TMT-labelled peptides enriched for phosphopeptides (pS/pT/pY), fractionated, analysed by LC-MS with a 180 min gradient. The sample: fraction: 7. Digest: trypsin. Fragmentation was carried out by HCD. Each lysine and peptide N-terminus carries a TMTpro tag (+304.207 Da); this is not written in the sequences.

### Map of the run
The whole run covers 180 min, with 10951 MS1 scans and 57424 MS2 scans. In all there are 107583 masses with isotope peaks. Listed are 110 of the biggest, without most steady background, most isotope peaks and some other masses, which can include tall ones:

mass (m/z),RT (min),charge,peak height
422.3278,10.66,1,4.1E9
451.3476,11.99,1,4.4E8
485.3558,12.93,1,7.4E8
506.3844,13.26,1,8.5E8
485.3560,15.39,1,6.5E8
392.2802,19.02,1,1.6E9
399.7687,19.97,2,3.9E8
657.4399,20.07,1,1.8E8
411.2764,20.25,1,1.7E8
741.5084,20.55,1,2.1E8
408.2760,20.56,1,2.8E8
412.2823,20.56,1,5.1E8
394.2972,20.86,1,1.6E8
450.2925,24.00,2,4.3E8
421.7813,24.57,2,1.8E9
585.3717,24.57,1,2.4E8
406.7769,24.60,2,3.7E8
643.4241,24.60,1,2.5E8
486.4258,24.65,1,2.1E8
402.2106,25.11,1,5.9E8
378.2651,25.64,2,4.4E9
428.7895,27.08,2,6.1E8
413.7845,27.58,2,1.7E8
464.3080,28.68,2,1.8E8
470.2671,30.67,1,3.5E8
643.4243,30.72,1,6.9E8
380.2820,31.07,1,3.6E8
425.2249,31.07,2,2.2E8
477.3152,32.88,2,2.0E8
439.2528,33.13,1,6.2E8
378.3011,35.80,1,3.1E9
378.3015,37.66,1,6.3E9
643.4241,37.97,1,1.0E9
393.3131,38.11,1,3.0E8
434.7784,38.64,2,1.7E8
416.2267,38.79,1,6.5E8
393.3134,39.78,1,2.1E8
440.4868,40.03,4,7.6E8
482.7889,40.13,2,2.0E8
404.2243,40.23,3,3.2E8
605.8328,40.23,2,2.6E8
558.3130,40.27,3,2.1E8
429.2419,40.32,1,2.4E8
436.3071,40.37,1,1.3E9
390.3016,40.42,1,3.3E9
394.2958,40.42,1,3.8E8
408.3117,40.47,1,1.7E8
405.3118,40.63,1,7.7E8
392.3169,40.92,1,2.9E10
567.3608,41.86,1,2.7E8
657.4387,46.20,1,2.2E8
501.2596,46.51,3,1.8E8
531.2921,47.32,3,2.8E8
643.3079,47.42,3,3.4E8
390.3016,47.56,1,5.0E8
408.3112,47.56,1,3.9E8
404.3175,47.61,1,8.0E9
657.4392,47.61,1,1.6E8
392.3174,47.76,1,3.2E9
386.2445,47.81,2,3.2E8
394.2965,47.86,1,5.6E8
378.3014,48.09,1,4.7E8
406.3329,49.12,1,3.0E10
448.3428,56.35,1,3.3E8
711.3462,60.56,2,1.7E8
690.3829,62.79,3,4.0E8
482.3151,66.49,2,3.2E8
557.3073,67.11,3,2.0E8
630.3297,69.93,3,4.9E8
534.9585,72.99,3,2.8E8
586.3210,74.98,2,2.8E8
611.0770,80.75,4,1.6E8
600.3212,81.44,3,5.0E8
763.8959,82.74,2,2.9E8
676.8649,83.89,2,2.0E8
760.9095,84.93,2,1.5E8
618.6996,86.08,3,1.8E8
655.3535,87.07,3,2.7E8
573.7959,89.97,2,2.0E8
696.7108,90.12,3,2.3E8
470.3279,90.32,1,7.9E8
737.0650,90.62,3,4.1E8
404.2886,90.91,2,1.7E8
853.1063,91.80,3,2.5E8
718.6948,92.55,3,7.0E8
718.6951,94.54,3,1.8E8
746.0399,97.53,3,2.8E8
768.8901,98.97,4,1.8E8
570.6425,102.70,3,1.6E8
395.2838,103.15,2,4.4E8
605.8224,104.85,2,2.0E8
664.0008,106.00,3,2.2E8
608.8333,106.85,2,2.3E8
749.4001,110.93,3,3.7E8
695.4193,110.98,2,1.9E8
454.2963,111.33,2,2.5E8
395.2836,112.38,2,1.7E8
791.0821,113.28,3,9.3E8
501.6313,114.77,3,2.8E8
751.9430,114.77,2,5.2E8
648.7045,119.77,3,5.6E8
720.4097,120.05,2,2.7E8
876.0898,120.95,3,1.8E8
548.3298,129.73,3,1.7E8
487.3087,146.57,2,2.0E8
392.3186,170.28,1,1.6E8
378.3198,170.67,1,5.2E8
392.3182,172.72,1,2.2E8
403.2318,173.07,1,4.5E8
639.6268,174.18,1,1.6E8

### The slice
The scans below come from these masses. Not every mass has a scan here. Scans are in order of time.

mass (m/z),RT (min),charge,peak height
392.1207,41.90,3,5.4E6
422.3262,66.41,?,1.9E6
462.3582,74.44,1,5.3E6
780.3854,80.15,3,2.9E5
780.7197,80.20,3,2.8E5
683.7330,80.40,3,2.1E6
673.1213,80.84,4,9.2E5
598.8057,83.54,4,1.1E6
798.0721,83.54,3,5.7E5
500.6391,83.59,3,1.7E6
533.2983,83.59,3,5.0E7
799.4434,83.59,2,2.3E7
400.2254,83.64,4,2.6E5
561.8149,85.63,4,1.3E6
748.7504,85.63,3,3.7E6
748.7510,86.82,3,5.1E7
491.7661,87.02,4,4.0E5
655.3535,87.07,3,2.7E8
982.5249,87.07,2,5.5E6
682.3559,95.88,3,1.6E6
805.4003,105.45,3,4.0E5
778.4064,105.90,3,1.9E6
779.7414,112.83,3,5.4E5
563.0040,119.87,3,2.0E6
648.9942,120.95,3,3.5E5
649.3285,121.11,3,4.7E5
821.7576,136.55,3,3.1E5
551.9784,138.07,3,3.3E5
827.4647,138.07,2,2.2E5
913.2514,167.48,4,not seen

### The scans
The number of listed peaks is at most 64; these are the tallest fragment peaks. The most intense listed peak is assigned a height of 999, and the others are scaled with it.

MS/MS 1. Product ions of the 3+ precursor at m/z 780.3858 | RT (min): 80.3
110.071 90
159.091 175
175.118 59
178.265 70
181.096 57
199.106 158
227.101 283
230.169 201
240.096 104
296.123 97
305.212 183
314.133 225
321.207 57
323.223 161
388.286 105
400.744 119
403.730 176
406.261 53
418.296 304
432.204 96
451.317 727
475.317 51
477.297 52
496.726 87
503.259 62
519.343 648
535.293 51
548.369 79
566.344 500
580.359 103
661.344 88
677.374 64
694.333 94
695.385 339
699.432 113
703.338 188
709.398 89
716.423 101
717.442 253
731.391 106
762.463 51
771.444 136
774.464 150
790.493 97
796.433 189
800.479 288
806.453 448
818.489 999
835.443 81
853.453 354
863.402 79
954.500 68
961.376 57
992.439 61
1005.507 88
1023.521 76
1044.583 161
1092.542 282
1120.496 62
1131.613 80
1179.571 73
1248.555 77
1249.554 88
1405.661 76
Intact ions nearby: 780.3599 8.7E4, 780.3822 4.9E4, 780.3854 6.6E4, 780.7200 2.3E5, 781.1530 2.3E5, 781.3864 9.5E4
Ions assigned:
  451.317 y1
  566.344 y2
  695.385 y3
  796.433 y4
  853.453 y5
  954.500 y6
  418.296 b1
  519.343 b2
  717.442 b4
  818.489 b5
  1044.583 b7
  1131.613 b8
  677.374 y3-H2O
  835.443 y5-H2O
  1023.521 y7-H3PO4
  699.432 b4-H2O
  800.479 b5-H2O
  790.493 a5
  181.096 int TP-H2O
  199.106 int TP
  227.101 int PE
  296.123 int PES-H2O
  314.133 int PES
  305.212 cleaved tag
Interpretation: LTPTTPESSS[Phospho]TGTEDK (60%); LTPTTPESS[Phospho]STGTEDK (30%)
The doubt is over which residue is modified.

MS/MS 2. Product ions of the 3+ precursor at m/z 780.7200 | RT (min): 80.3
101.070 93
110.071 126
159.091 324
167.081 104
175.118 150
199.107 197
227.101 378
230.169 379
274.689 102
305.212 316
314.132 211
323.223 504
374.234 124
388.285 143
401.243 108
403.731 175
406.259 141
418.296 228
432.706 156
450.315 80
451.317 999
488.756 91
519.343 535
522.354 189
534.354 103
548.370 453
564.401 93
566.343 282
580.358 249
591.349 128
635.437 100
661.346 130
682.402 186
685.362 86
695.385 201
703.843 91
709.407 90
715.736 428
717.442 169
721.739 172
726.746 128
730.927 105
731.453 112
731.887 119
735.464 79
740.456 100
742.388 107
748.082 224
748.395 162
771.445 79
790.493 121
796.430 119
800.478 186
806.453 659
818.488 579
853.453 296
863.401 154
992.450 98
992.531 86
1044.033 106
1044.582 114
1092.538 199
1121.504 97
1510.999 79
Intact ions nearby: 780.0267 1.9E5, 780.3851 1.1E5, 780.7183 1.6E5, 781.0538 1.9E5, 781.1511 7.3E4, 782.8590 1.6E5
Ions assigned:
  451.317 y1
  566.343 y2
  695.385 y3
  796.430 y4
  853.453 y5
  1121.504 y7
  418.296 b1
  519.343 b2
  717.442 b4
  818.488 b5
  1044.582 b7
  800.478 b5-H2O
  790.493 a5
  314.132 int PES
  305.212 cleaved tag
Interpretation: LTPTTPESSS[Phospho]TGTEDK with an M+1 precursor (35%); LTPTTPES[Phospho]SSTGTEDK with an M+1 precursor (20%); LTPTTPESS[Phospho]STGTEDK with an M+1 precursor (20%); LTPTTPESSST[Phospho]GTEDK with an M+1 precursor (20%)
The doubt is over which residue is modified.

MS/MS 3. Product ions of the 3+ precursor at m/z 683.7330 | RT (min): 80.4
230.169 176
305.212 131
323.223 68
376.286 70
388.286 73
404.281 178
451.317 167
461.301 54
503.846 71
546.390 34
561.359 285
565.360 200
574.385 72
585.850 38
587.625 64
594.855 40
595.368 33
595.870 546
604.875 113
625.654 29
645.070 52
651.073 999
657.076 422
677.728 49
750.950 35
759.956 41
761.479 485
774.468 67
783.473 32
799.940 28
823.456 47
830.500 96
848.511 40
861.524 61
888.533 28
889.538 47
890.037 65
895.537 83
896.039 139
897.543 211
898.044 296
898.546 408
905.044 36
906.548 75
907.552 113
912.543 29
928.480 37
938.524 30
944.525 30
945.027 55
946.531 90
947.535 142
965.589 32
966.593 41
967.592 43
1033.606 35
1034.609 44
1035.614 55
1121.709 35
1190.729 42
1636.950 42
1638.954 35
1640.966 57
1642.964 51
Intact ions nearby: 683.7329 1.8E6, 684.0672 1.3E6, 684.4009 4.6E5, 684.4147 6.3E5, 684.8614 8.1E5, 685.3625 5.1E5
Ions assigned:
  451.317 y1
  565.360 y2
  761.479 y4
  928.480 y5
  823.456 y9++
  404.281 b1
  461.301 b2
  574.385 b3
  503.846 b4++
  1121.709 b5
  561.359 b5++
  799.940 b9++
  830.500 y5-H3PO4
  774.468 y9-H3PO4++
  1190.729 b6-H3PO4
  595.870 b6-H3PO4++
  750.950 b9-H3PO4++
  376.286 a1
  546.390 a3
  651.073 p-H3PO4+++
  677.728 p-H2O+++
  305.212 cleaved tag
Interpretation: VGIKDS[Phospho]PVNK (99%)

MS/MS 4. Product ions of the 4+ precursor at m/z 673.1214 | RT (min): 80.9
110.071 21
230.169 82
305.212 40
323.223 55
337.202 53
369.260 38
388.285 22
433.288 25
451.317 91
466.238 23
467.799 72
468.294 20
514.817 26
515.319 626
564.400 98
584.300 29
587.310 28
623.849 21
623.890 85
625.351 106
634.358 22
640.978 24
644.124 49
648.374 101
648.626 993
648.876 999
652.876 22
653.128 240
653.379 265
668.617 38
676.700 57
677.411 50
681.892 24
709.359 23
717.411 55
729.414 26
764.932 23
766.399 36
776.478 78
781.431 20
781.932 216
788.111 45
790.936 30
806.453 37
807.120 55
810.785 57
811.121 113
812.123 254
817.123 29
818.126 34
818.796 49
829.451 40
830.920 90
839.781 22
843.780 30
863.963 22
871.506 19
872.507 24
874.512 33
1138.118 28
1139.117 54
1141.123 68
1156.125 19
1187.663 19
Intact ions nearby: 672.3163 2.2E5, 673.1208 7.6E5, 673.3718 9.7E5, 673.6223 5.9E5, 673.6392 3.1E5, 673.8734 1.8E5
Ions assigned:
  451.317 y1
  564.400 y2
  776.478 y4
  515.319 y6++
  729.414 y10++
  764.932 y11++
  829.451 y12++
  369.260 b1++
  433.288 b2++
  766.399 b8++
  830.920 b9++
  709.359 b13+++
  863.963 y13-H3PO4++
  467.799 b3-H3PO4++
  625.351 b6-H3PO4++
  681.892 b7-H3PO4++
  717.411 b8-H3PO4++
  781.932 b9-H3PO4++
  648.626 p-H3PO4++++
  668.617 p-H2O++++
  466.238 int PRPD
  305.212 cleaved tag
  648.876 p-H3PO4++++ 13C
Interpretation: KQS[Phospho]EADLAEPRPDLK (99%)

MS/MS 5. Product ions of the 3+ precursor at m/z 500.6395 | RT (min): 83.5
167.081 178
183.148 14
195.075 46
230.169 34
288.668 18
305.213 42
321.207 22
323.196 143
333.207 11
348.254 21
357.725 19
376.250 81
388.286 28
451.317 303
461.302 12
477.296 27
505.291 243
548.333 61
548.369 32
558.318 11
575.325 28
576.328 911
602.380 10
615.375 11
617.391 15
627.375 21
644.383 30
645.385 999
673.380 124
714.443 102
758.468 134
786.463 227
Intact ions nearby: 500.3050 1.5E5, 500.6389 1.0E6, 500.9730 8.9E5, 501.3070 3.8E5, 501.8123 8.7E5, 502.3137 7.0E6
Ions assigned:
  451.317 y1
  548.369 y2
  617.391 y3
  714.443 y4
  357.725 y4++
  376.250 b1
  505.291 b2
  576.328 b3
  673.380 b4
  786.463 b5
  558.318 b3-H2O
  348.254 a1
  477.296 a2
  548.333 a3
  645.385 a4
  758.468 a5
  167.081 int PS[Dehydrated]
  305.213 cleaved tag
Interpretation: AEAPLPS[Dehydrated]PK (90%)

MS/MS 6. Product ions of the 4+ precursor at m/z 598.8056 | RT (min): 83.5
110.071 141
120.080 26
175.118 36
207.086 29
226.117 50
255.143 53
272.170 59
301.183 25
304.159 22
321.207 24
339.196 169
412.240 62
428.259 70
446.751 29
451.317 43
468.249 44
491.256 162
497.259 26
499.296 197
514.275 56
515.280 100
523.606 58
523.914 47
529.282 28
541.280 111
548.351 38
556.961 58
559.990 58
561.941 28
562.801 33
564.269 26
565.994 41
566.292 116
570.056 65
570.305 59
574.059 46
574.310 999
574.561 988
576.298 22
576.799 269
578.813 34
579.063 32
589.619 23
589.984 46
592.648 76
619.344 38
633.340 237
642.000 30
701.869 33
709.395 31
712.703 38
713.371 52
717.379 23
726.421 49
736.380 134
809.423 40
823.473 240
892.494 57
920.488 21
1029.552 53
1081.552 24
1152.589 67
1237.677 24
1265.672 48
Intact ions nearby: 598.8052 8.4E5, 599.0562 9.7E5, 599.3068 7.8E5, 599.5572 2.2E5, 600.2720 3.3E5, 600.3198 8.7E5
Ions assigned:
  175.118 y1
  272.170 y2
  428.259 y4
  499.296 y5
  726.421 y7
  823.473 y8
  412.240 y8++
  564.269 y10++
  339.196 b3++
  1081.552 b7
  541.280 b7++
  1152.589 b8
  576.799 b8++
  1265.672 b9
  633.340 b9++
  701.869 b10++
  468.249 b10+++
  523.914 b11+++
  255.143 y2-NH3
  709.395 y7-NH3
  892.494 y9-H3PO4
  446.751 y9-H3PO4++
  1029.552 y10-H3PO4
  515.280 y10-H3PO4++
  809.423 y16-H3PO4++
  717.379 b4-NH3
  736.380 b11-H3PO4++
  1237.677 a9
  574.310 p-H3PO4++++
  226.117 int PQ
  110.071 imm H
  120.080 imm F
  574.561 p-H3PO4++++ 13C
Interpretation: RTDGFAEAIHS[Phospho]PQVAGVPR (99%)

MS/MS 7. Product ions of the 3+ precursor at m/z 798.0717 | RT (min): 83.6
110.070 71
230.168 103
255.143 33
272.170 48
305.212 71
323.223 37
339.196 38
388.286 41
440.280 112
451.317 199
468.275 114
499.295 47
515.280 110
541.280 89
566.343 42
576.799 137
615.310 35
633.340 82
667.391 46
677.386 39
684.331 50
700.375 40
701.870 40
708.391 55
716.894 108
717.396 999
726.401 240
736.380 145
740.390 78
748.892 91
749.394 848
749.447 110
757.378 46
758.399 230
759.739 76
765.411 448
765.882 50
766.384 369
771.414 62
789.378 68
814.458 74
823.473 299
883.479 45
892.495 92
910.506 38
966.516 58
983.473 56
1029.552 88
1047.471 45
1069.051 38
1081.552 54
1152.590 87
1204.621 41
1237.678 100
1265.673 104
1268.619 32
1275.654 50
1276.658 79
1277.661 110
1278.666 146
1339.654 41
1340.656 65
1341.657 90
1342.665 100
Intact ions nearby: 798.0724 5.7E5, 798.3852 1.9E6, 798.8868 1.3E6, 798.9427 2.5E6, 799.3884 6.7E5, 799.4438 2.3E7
Same neutral mass as scan 6, at another charge and at about the same time. Recurring here: scan 6's b8, b8++, b9, b9++, b10++, y2, y5 and y8.
Ions assigned:
  272.170 y2
  499.295 y5
  823.473 y8
  677.386 b3
  339.196 b3++
  1081.552 b7
  541.280 b7++
  1152.590 b8
  576.799 b8++
  1265.673 b9
  633.340 b9++
  701.870 b10++
  255.143 y2-NH3
  892.495 y9-H3PO4
  1029.552 y10-H3PO4
  515.280 y10-H3PO4++
  736.380 b11-H3PO4++
  1237.678 a9
  765.411 p-H3PO4+++
  110.070 imm H
  305.212 cleaved tag
Interpretation: RTDGFAEAIHS[Phospho]PQVAGVPR (90%)

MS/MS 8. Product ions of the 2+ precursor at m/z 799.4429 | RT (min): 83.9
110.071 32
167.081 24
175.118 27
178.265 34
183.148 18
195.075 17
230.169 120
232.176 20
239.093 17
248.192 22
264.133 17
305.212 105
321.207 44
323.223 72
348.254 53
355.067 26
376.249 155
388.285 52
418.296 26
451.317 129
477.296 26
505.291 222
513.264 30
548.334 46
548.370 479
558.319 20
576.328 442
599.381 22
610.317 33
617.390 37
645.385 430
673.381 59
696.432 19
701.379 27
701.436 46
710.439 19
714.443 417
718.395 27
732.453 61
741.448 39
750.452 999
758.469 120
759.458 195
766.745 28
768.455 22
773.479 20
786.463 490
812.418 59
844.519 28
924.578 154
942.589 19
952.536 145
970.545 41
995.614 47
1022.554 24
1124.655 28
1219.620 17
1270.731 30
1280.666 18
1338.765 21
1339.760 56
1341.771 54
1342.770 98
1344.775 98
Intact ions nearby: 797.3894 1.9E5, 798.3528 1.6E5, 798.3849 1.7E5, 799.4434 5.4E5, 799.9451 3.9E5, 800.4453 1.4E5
Against scan 5, the neutral mass is about 97.97 Da heavier. The peaks in common include scan 5's b1, b2, b3, b4, b5, y1 and y2. Moved by the same mass: that scan's y4 to 812.418.
Ions assigned:
  451.317 y1
  548.370 y2
  812.418 y4
  1022.554 y6
  376.249 b1
  505.291 b2
  576.328 b3
  673.381 b4
  786.463 b5
  617.390 y3-H3PO4
  714.443 y4-H3PO4
  924.578 y6-H3PO4
  995.614 y7-H3PO4
  1124.655 y8-H3PO4
  558.319 b3-H2O
  768.455 b5-H2O
  952.536 b7-H3PO4
  348.254 a1
  477.296 a2
  548.334 a3
  645.385 a4
  758.469 a5
  750.452 p-H3PO4++
  305.212 cleaved tag
Interpretation: AEAPLPS[Phospho]PK (99%)

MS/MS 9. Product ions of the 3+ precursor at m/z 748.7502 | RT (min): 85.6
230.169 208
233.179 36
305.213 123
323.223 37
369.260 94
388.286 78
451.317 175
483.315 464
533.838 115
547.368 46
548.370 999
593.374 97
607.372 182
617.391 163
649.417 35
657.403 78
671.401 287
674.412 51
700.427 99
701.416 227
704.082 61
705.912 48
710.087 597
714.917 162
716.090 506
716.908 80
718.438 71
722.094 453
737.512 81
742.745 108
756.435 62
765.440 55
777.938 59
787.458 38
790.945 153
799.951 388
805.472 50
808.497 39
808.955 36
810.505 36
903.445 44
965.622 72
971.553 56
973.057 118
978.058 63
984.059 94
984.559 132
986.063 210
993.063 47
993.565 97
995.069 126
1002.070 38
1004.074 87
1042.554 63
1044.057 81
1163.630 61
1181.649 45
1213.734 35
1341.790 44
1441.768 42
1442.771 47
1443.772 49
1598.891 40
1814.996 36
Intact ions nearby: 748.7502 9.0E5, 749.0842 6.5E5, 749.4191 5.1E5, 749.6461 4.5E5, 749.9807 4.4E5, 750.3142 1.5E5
Ions assigned:
  451.317 y1
  548.370 y2
  903.445 y5
  737.512 b1
  369.260 b1++
  965.622 b3
  483.315 b3++
  533.838 b4++
  1213.734 b5
  607.372 b5++
  1341.790 b6
  671.401 b6++
  714.917 b7++
  765.440 b8++
  617.391 y3-H3PO4
  718.438 y4-H3PO4
  805.472 y5-H3PO4
  1181.649 y8-H3PO4
  705.912 b7-H2O++
  756.435 b8-H2O++
  1598.891 b9-H3PO4
  799.951 b9-H3PO4++
  716.090 p-H3PO4+++
  742.745 p-H2O+++
  305.213 cleaved tag
Interpretation: KLDTFQSTS[Phospho]PK (98%)

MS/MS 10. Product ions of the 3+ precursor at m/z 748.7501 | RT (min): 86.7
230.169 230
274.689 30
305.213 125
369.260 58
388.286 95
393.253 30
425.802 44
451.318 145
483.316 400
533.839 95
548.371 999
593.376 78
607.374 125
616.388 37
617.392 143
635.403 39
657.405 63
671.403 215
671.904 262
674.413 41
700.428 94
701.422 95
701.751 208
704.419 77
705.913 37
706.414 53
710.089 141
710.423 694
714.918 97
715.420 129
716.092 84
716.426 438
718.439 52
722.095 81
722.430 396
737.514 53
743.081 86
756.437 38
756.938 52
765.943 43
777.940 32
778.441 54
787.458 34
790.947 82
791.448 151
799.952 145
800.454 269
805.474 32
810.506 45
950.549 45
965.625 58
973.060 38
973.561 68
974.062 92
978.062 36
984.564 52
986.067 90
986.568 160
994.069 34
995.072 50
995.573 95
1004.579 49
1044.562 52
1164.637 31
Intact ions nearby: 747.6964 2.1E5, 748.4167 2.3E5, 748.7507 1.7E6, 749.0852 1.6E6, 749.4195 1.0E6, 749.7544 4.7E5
Ions assigned:
  451.318 y1
  548.371 y2
  274.689 y2++
  635.403 y3
  737.514 b1
  369.260 b1++
  425.802 b2++
  965.625 b3
  483.316 b3++
  533.839 b4++
  607.374 b5++
  671.403 b6++
  714.918 b7++
  617.392 y3-H2O
  718.439 y4-H3PO4
  805.474 y5-H3PO4
  705.913 b7-H2O++
  756.437 b8-H3PO4++
  799.952 b9-H3PO4++
  716.092 p-H3PO4+++
  743.081 p-NH3+++
  305.213 cleaved tag
  671.904 b6++ 13C
  706.414 b7-H2O++ 13C
  715.420 b7++ 13C
  756.938 b8-H3PO4++ 13C
  800.454 b9-H3PO4++ 13C
Interpretation: KLDTFQST[Phospho]SPK (45%); KLDTFQSTS[Phospho]PK (35%); KLDTFQS[Phospho]TSPK (15%)
The doubt is over which residue is modified.

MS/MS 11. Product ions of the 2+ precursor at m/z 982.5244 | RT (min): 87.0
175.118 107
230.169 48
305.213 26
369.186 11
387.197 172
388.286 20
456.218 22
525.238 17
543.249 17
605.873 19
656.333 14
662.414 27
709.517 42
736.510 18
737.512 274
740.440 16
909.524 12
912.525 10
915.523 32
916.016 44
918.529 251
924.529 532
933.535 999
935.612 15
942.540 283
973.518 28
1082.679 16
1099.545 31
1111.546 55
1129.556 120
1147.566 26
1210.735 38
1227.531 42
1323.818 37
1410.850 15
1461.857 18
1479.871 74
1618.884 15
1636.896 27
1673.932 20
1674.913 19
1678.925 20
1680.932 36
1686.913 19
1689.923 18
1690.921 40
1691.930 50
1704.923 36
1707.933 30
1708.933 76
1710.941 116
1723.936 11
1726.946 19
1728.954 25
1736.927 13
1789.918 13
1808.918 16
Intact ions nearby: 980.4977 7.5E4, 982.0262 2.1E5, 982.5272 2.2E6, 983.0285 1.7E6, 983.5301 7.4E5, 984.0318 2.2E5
Ions assigned:
  175.118 y1
  387.197 y3
  1227.531 y10
  737.512 b1
  935.612 b3
  1082.679 b4
  1210.735 b5
  605.873 b5++
  1323.818 b6
  662.414 b6++
  1410.850 b7
  1674.913 b9
  1789.918 b10
  369.186 y3-H2O
  456.218 y4-H3PO4
  543.249 y5-H3PO4
  656.333 y6-H3PO4
  1129.556 y10-H3PO4
  1479.871 b8-H3PO4
  740.440 b8-H3PO4++
  709.517 a1
  933.535 p-H3PO4++
  973.518 p-H2O++
  305.213 cleaved tag
Interpretation: KPTFQLSS[Phospho]PDR (99%)

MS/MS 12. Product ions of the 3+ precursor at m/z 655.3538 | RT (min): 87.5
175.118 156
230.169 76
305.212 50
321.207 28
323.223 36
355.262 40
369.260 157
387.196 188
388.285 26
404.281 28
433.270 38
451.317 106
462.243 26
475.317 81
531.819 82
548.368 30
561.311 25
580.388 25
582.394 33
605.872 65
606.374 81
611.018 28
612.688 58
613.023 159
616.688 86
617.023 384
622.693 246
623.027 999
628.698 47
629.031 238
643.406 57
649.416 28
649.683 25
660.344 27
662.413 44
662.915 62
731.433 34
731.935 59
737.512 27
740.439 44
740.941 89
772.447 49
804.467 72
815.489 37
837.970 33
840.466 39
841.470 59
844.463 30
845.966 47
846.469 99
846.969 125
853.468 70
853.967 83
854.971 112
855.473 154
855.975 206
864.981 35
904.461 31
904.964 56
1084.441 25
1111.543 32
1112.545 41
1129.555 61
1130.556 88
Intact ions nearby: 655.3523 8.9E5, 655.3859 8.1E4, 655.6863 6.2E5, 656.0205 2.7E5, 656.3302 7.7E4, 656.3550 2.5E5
Same neutral mass as scan 11, at another charge and at about the same time. Shared peaks include that scan's b1, b5++, b6++, y1 and y3.
Ions assigned:
  175.118 y1
  387.196 y3
  737.512 b1
  369.260 b1++
  605.872 b5++
  662.413 b6++
  1129.555 y10-H3PO4
  740.439 b8-H3PO4++
  622.693 p-H3PO4+++
  305.212 cleaved tag
  606.374 b5++ 13C
  662.915 b6++ 13C
Interpretation: KPTFQLSS[Phospho]PDR (85%); KPTFQLS[Phospho]SPDR (15%)
The doubt is over which residue is modified.

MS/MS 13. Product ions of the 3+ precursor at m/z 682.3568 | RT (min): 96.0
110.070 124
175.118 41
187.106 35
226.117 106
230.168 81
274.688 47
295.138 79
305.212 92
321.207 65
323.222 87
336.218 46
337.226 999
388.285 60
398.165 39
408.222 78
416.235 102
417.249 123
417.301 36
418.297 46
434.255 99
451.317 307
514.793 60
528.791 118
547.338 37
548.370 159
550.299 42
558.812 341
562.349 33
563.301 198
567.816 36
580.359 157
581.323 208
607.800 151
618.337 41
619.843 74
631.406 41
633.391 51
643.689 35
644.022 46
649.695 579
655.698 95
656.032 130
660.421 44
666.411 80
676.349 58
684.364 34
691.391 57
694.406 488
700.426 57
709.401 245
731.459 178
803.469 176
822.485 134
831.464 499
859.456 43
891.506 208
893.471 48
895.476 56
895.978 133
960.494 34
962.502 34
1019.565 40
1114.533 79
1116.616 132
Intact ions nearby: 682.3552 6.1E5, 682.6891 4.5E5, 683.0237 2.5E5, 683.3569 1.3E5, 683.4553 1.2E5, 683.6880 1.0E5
Ions assigned:
  451.317 y1
  580.359 y2
  709.401 y3
  822.485 y4
  607.800 y7++
  434.255 b1
  581.323 b2
  694.406 b3
  831.464 b4
  416.235 b4++
  528.791 b6++
  562.349 y2-H2O
  691.391 y3-H2O
  891.506 y5-H3PO4
  1019.565 y6-H3PO4
  1116.616 y7-H3PO4
  558.812 y7-H3PO4++
  563.301 b7-H3PO4++
  619.843 b8-H3PO4++
  684.364 b9-H3PO4++
  666.411 a3
  803.469 a4
  649.695 p-H3PO4+++
  676.349 p-H2O+++
  226.117 int PQ
  110.070 imm H
  305.212 cleaved tag
Interpretation: EFIHPQS[Phospho]IEEK (99%)

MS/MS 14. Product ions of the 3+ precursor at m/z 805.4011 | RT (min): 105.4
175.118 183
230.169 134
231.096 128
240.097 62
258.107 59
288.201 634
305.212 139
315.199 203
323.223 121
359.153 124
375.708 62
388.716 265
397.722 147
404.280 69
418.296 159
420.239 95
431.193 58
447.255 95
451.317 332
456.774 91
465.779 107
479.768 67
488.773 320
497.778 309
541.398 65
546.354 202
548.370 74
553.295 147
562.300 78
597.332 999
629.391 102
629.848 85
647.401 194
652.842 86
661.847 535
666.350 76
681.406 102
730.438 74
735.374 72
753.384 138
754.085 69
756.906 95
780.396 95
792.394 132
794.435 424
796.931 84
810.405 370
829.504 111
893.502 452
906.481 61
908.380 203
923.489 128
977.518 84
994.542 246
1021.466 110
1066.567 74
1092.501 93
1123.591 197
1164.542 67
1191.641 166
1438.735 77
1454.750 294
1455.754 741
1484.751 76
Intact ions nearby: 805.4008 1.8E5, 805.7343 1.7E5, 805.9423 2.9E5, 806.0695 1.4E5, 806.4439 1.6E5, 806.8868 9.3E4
Ions assigned:
  175.118 y1
  288.201 y2
  597.332 y5
  908.380 y8
  1021.466 y9
  1092.501 y10
  418.296 b1
  546.354 b2
  647.401 b3
  794.435 b4
  893.502 b5
  994.542 b6
  1123.591 b7
  666.350 y6-H3PO4
  753.384 y7-H3PO4
  810.405 y8-H3PO4
  923.489 y9-H3PO4
  629.391 b3-H2O
  730.438 b4-CH4SO
  829.504 b5-CH4SO
  977.518 b6-NH3
  231.096 int TE
  240.097 int EQ-H2O
  258.107 int EQ
  359.153 int TEQ
  305.212 cleaved tag
Interpretation: IQTM[Oxidation]VTEQAALGSS[Phospho]PPDLR (95%)

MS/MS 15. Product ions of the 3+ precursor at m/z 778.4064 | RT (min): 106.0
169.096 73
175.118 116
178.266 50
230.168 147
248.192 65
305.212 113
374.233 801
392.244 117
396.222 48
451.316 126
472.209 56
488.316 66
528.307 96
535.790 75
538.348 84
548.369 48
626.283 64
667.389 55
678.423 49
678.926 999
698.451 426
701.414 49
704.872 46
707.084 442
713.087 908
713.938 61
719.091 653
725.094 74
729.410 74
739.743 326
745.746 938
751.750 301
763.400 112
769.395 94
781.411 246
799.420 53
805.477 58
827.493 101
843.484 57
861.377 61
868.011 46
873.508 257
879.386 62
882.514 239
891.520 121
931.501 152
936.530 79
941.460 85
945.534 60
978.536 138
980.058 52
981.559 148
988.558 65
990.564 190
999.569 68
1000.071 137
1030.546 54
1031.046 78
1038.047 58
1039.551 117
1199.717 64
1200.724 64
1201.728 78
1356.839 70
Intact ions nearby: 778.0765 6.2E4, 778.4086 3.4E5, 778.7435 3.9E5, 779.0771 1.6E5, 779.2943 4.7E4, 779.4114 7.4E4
Ions assigned:
  175.118 y1
  488.316 y4
  698.451 y6
  827.493 y7
  1356.839 y9
  678.926 y9++
  931.501 y14++
  472.209 b1
  626.283 b3
  805.477 y12-H3PO4++
  882.514 y14-H3PO4++
  528.307 b3-H3PO4
  879.386 b6-H3PO4
  704.872 b8-H3PO4++
  769.395 b9-H3PO4++
  745.746 p-H3PO4+++
  305.212 cleaved tag
Interpretation: S[Phospho]PGPSS[Phospho]PKEPLLLSR (85%); S[Phospho]PGPS[Phospho]SPKEPLLLSR (10%)
The doubt is over which residue is modified.

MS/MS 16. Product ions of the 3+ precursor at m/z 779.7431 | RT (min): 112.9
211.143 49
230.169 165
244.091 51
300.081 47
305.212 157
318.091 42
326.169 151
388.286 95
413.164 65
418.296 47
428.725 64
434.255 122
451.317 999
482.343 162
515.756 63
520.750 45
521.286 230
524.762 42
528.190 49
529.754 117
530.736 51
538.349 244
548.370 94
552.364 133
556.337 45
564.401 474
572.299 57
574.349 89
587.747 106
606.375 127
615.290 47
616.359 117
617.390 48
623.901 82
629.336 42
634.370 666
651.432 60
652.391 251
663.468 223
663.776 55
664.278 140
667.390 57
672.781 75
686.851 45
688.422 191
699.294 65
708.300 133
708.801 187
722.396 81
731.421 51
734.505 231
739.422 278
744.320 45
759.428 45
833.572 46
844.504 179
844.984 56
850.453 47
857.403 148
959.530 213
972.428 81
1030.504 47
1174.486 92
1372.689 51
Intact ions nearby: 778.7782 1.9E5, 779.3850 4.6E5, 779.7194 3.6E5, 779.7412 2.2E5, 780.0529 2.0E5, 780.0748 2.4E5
Ions assigned:
  451.317 y1
  564.401 y2
  663.468 y3
  734.505 y4
  833.572 y5
  857.403 b5
  972.428 b6
  1174.486 b8
  574.349 b3-H3PO4
  759.428 b5-H3PO4
  300.081 int DSD-H2O
  318.091 int DSD
  305.212 cleaved tag
Interpretation: SS[Phospho]LGQDSDSTAAVAVLK (70%); S[Phospho]SLGQDSDSTAAVAVLK (20%)
The doubt is over which residue is modified.

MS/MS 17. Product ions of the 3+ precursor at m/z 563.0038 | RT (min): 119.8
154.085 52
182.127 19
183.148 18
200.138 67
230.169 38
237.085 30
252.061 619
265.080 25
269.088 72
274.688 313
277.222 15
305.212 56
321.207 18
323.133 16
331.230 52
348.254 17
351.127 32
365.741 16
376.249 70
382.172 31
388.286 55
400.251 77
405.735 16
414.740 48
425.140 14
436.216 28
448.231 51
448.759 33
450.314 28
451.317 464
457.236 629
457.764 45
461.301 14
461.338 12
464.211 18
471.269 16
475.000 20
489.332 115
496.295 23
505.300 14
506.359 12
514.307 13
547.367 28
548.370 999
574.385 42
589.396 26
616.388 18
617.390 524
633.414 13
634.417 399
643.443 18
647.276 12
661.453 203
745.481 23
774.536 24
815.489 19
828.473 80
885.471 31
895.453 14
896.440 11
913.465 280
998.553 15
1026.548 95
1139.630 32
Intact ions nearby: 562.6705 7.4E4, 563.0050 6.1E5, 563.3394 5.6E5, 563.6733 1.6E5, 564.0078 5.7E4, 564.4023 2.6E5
Ions assigned: none
Interpretation: unknown

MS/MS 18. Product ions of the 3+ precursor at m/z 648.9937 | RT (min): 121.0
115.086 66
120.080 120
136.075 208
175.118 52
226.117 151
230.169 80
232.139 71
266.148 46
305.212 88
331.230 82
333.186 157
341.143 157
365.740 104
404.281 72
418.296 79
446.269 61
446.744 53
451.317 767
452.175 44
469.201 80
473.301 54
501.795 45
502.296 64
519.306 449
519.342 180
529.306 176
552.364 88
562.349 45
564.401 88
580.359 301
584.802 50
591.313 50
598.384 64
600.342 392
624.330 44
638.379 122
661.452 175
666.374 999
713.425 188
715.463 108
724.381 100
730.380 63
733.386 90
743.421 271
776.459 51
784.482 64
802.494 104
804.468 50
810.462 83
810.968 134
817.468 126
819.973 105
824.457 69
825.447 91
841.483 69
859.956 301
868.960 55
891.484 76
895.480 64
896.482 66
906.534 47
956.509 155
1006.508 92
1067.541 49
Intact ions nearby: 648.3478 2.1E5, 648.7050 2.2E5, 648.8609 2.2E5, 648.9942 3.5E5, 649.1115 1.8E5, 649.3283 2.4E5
Ions assigned:
  175.118 y1
  232.139 y2
  333.186 y3
  446.269 y4
  404.281 b1
  519.306 b2
  666.374 b3
  891.484 b5
  1006.508 b6
  529.306 y5-H3PO4
  600.342 y6-H3PO4
  713.425 y7-H3PO4
  841.483 y8-H3PO4
  956.509 y9-H3PO4
  591.313 y11-H3PO4++
  638.379 a3
  341.143 int PQD
  469.201 int PQDQ
  120.080 imm F
  305.212 cleaved tag
Interpretation: VDFPQDQLAT[Phospho]LTGR (85%); VDFPQDQLT[Phospho]ALTGR (10%)
The evidence is split between these peptides.

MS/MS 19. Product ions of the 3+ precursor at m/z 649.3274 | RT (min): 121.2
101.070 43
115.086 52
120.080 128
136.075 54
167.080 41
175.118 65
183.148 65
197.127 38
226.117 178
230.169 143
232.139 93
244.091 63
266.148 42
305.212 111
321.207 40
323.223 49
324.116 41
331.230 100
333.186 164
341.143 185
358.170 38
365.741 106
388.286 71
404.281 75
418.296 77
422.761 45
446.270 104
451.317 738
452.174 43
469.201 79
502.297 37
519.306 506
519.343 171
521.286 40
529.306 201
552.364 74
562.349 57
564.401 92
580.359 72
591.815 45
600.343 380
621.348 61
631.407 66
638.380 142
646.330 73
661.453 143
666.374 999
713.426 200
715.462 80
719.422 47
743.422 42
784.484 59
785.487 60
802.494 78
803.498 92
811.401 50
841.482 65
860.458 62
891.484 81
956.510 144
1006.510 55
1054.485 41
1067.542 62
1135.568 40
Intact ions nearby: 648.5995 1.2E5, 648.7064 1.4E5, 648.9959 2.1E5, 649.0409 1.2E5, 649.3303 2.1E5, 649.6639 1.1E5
Ions assigned:
  175.118 y1
  232.139 y2
  333.186 y3
  446.270 y4
  811.401 y7
  1054.485 y9
  404.281 b1
  519.306 b2
  666.374 b3
  891.484 b5
  1006.510 b6
  529.306 y5-H3PO4
  600.343 y6-H3PO4
  713.426 y7-H3PO4
  841.482 y8-H3PO4
  956.510 y9-H3PO4
  638.380 a3
  226.117 int PQ
  244.091 int QD
  341.143 int PQD
  469.201 int PQDQ
  101.070 imm Q
  120.080 imm F
  305.212 cleaved tag
Interpretation: VDFPQDQLAT[Phospho]LTGR with an M+1 precursor (99%)

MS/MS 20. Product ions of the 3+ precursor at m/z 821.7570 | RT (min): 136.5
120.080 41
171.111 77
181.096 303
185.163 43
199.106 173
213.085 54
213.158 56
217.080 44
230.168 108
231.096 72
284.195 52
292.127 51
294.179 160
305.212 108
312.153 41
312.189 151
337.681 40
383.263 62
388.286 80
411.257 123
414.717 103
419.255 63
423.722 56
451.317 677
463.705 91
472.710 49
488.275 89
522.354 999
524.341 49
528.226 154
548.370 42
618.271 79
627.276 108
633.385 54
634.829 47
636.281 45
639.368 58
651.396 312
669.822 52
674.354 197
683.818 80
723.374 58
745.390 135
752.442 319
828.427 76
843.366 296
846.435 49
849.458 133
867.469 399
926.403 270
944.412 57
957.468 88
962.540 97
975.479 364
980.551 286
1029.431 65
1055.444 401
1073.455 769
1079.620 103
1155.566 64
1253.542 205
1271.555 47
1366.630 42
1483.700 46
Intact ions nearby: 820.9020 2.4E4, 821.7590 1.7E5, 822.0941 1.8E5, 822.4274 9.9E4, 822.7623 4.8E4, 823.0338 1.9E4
Ions assigned:
  451.317 y1
  522.354 y2
  651.396 y3
  752.442 y4
  867.469 y5
  980.551 y6
  1079.620 y7
  419.255 b1
  843.366 b4
  944.412 b5
  1073.455 b6
  1271.555 b8
  1483.700 b10
  633.385 y3-H2O
  849.458 y5-H2O
  962.540 y6-H2O
  488.275 b2-H3PO4
  674.354 b3-H3PO4
  745.390 b4-H3PO4
  846.435 b5-H3PO4
  926.403 b5-H2O
  975.479 b6-H3PO4
  1055.444 b6-H2O
  1253.542 b8-H2O
  1366.630 b9-H2O
  171.111 int PT-CO
  181.096 int PT-H2O
  185.163 int LV-CO
  199.106 int PT
  213.085 int TE-H2O
  213.158 int LV
  217.080 int DT
  231.096 int TE
  294.179 int PTL-H2O
  312.189 int PTL
  411.257 int PTLV
  524.341 int PTLVL
  639.368 int PTLVLD
  305.212 cleaved tag
Interpretation: NS[Phospho]WATEPTLVLDTEAK (98%)

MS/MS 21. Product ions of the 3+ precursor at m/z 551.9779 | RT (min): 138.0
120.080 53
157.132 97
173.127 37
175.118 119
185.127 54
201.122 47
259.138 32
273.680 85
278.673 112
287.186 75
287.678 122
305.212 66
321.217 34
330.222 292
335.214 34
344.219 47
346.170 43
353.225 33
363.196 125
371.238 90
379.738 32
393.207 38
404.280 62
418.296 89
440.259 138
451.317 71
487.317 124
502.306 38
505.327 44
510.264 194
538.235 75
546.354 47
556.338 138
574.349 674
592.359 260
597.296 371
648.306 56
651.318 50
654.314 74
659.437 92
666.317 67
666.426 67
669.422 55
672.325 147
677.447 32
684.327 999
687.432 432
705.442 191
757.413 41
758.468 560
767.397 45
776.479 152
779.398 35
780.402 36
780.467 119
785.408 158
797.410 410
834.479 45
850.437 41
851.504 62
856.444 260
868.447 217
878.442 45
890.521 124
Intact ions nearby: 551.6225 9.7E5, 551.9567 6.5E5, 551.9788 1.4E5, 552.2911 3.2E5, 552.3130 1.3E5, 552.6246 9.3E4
Ions assigned:
  175.118 y1
  371.238 y3
  538.235 y4
  651.318 y5
  878.442 y7
  404.280 b1
  505.327 b2
  592.359 b3
  705.442 b4
  776.479 b5
  890.521 b6
  353.225 y3-H2O
  440.259 y4-H3PO4
  666.426 y6-H3PO4
  780.467 y7-H3PO4
  851.504 y8-H3PO4
  487.317 b2-H2O
  574.349 b3-H2O
  687.432 b4-H2O
  758.468 b5-H2O
  677.447 a4
  305.212 cleaved tag
Interpretation: VTSLANLIS[Phospho]PVR (98%)

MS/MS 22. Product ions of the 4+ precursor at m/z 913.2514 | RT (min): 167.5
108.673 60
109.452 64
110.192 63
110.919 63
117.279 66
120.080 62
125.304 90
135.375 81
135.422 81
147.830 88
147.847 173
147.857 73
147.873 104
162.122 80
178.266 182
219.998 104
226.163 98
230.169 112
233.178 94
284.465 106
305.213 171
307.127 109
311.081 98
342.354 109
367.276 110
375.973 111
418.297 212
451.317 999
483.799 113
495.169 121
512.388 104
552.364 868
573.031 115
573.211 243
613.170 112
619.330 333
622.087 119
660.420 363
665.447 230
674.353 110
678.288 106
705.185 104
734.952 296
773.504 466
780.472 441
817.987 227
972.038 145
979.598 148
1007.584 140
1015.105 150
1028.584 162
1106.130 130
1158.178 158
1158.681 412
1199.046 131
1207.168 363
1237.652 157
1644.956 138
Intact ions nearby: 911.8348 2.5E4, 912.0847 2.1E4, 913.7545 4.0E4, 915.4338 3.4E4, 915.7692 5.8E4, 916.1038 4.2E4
Ions assigned:
  451.317 y1
  226.163 y1++
  552.364 y2
  665.447 y3
  780.472 y4
  1237.652 y9
  619.330 y9++
  418.297 b1
  660.420 b3
  773.504 b4
  734.952 b10++
  972.038 b14++
  1028.584 b15++
  1207.168 b19++
  674.353 y10-H2O++
  817.987 b12-H3PO4++
  979.598 b15-H3PO4++
  1158.178 b19-H3PO4++
  573.211 int PSGSED
  305.213 cleaved tag
  1158.681 b19-H3PO4++ 13C
Interpretation: LELLPDTLLRPS[Phospho]PLLATGQPSGSEDLTK (80%); LELLPDT[Phospho]LLRPSPLLATGQPSGSEDLTK (5%)
The doubt is over which residue is modified.

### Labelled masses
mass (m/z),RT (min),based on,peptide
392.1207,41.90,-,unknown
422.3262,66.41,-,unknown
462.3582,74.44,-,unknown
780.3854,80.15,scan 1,LTPTTPESSS[Phospho]TGTEDK (site uncertain)
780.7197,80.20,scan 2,LTPTTPESSS[Phospho]TGTEDK with an M+1 precursor (site uncertain)
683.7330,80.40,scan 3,VGIKDS[Phospho]PVNK
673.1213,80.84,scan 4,KQS[Phospho]EADLAEPRPDLK
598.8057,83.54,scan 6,RTDGFAEAIHS[Phospho]PQVAGVPR
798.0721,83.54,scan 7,RTDGFAEAIHS[Phospho]PQVAGVPR
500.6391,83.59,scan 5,AEAPLPS[Dehydrated]PK
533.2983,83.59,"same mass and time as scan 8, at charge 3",AEAPLPS[Phospho]PK
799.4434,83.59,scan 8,AEAPLPS[Phospho]PK
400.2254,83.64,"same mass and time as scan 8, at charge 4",AEAPLPS[Phospho]PK
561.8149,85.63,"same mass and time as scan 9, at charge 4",KLDTFQSTS[Phospho]PK
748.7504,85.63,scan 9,KLDTFQSTS[Phospho]PK
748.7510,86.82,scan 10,KLDTFQST[Phospho]SPK (site uncertain)
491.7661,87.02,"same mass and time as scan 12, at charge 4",KPTFQLSS[Phospho]PDR (site uncertain)
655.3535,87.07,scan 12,KPTFQLSS[Phospho]PDR (site uncertain)
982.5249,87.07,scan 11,KPTFQLSS[Phospho]PDR
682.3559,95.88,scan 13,EFIHPQS[Phospho]IEEK
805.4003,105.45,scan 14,IQTM[Oxidation]VTEQAALGSS[Phospho]PPDLR
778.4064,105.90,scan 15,S[Phospho]PGPSS[Phospho]PKEPLLLSR (site uncertain)
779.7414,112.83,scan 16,SS[Phospho]LGQDSDSTAAVAVLK (site uncertain)
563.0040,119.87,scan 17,unknown
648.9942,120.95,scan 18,VDFPQDQLAT[Phospho]LTGR
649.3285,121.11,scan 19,VDFPQDQLAT[Phospho]LTGR with an M+1 precursor
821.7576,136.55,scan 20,NS[Phospho]WATEPTLVLDTEAK
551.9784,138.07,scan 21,VTSLANLIS[Phospho]PVR
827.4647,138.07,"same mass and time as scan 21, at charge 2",VTSLANLIS[Phospho]PVR
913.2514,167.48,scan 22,LELLPDTLLRPS[Phospho]PLLATGQPSGSEDLTK (site uncertain)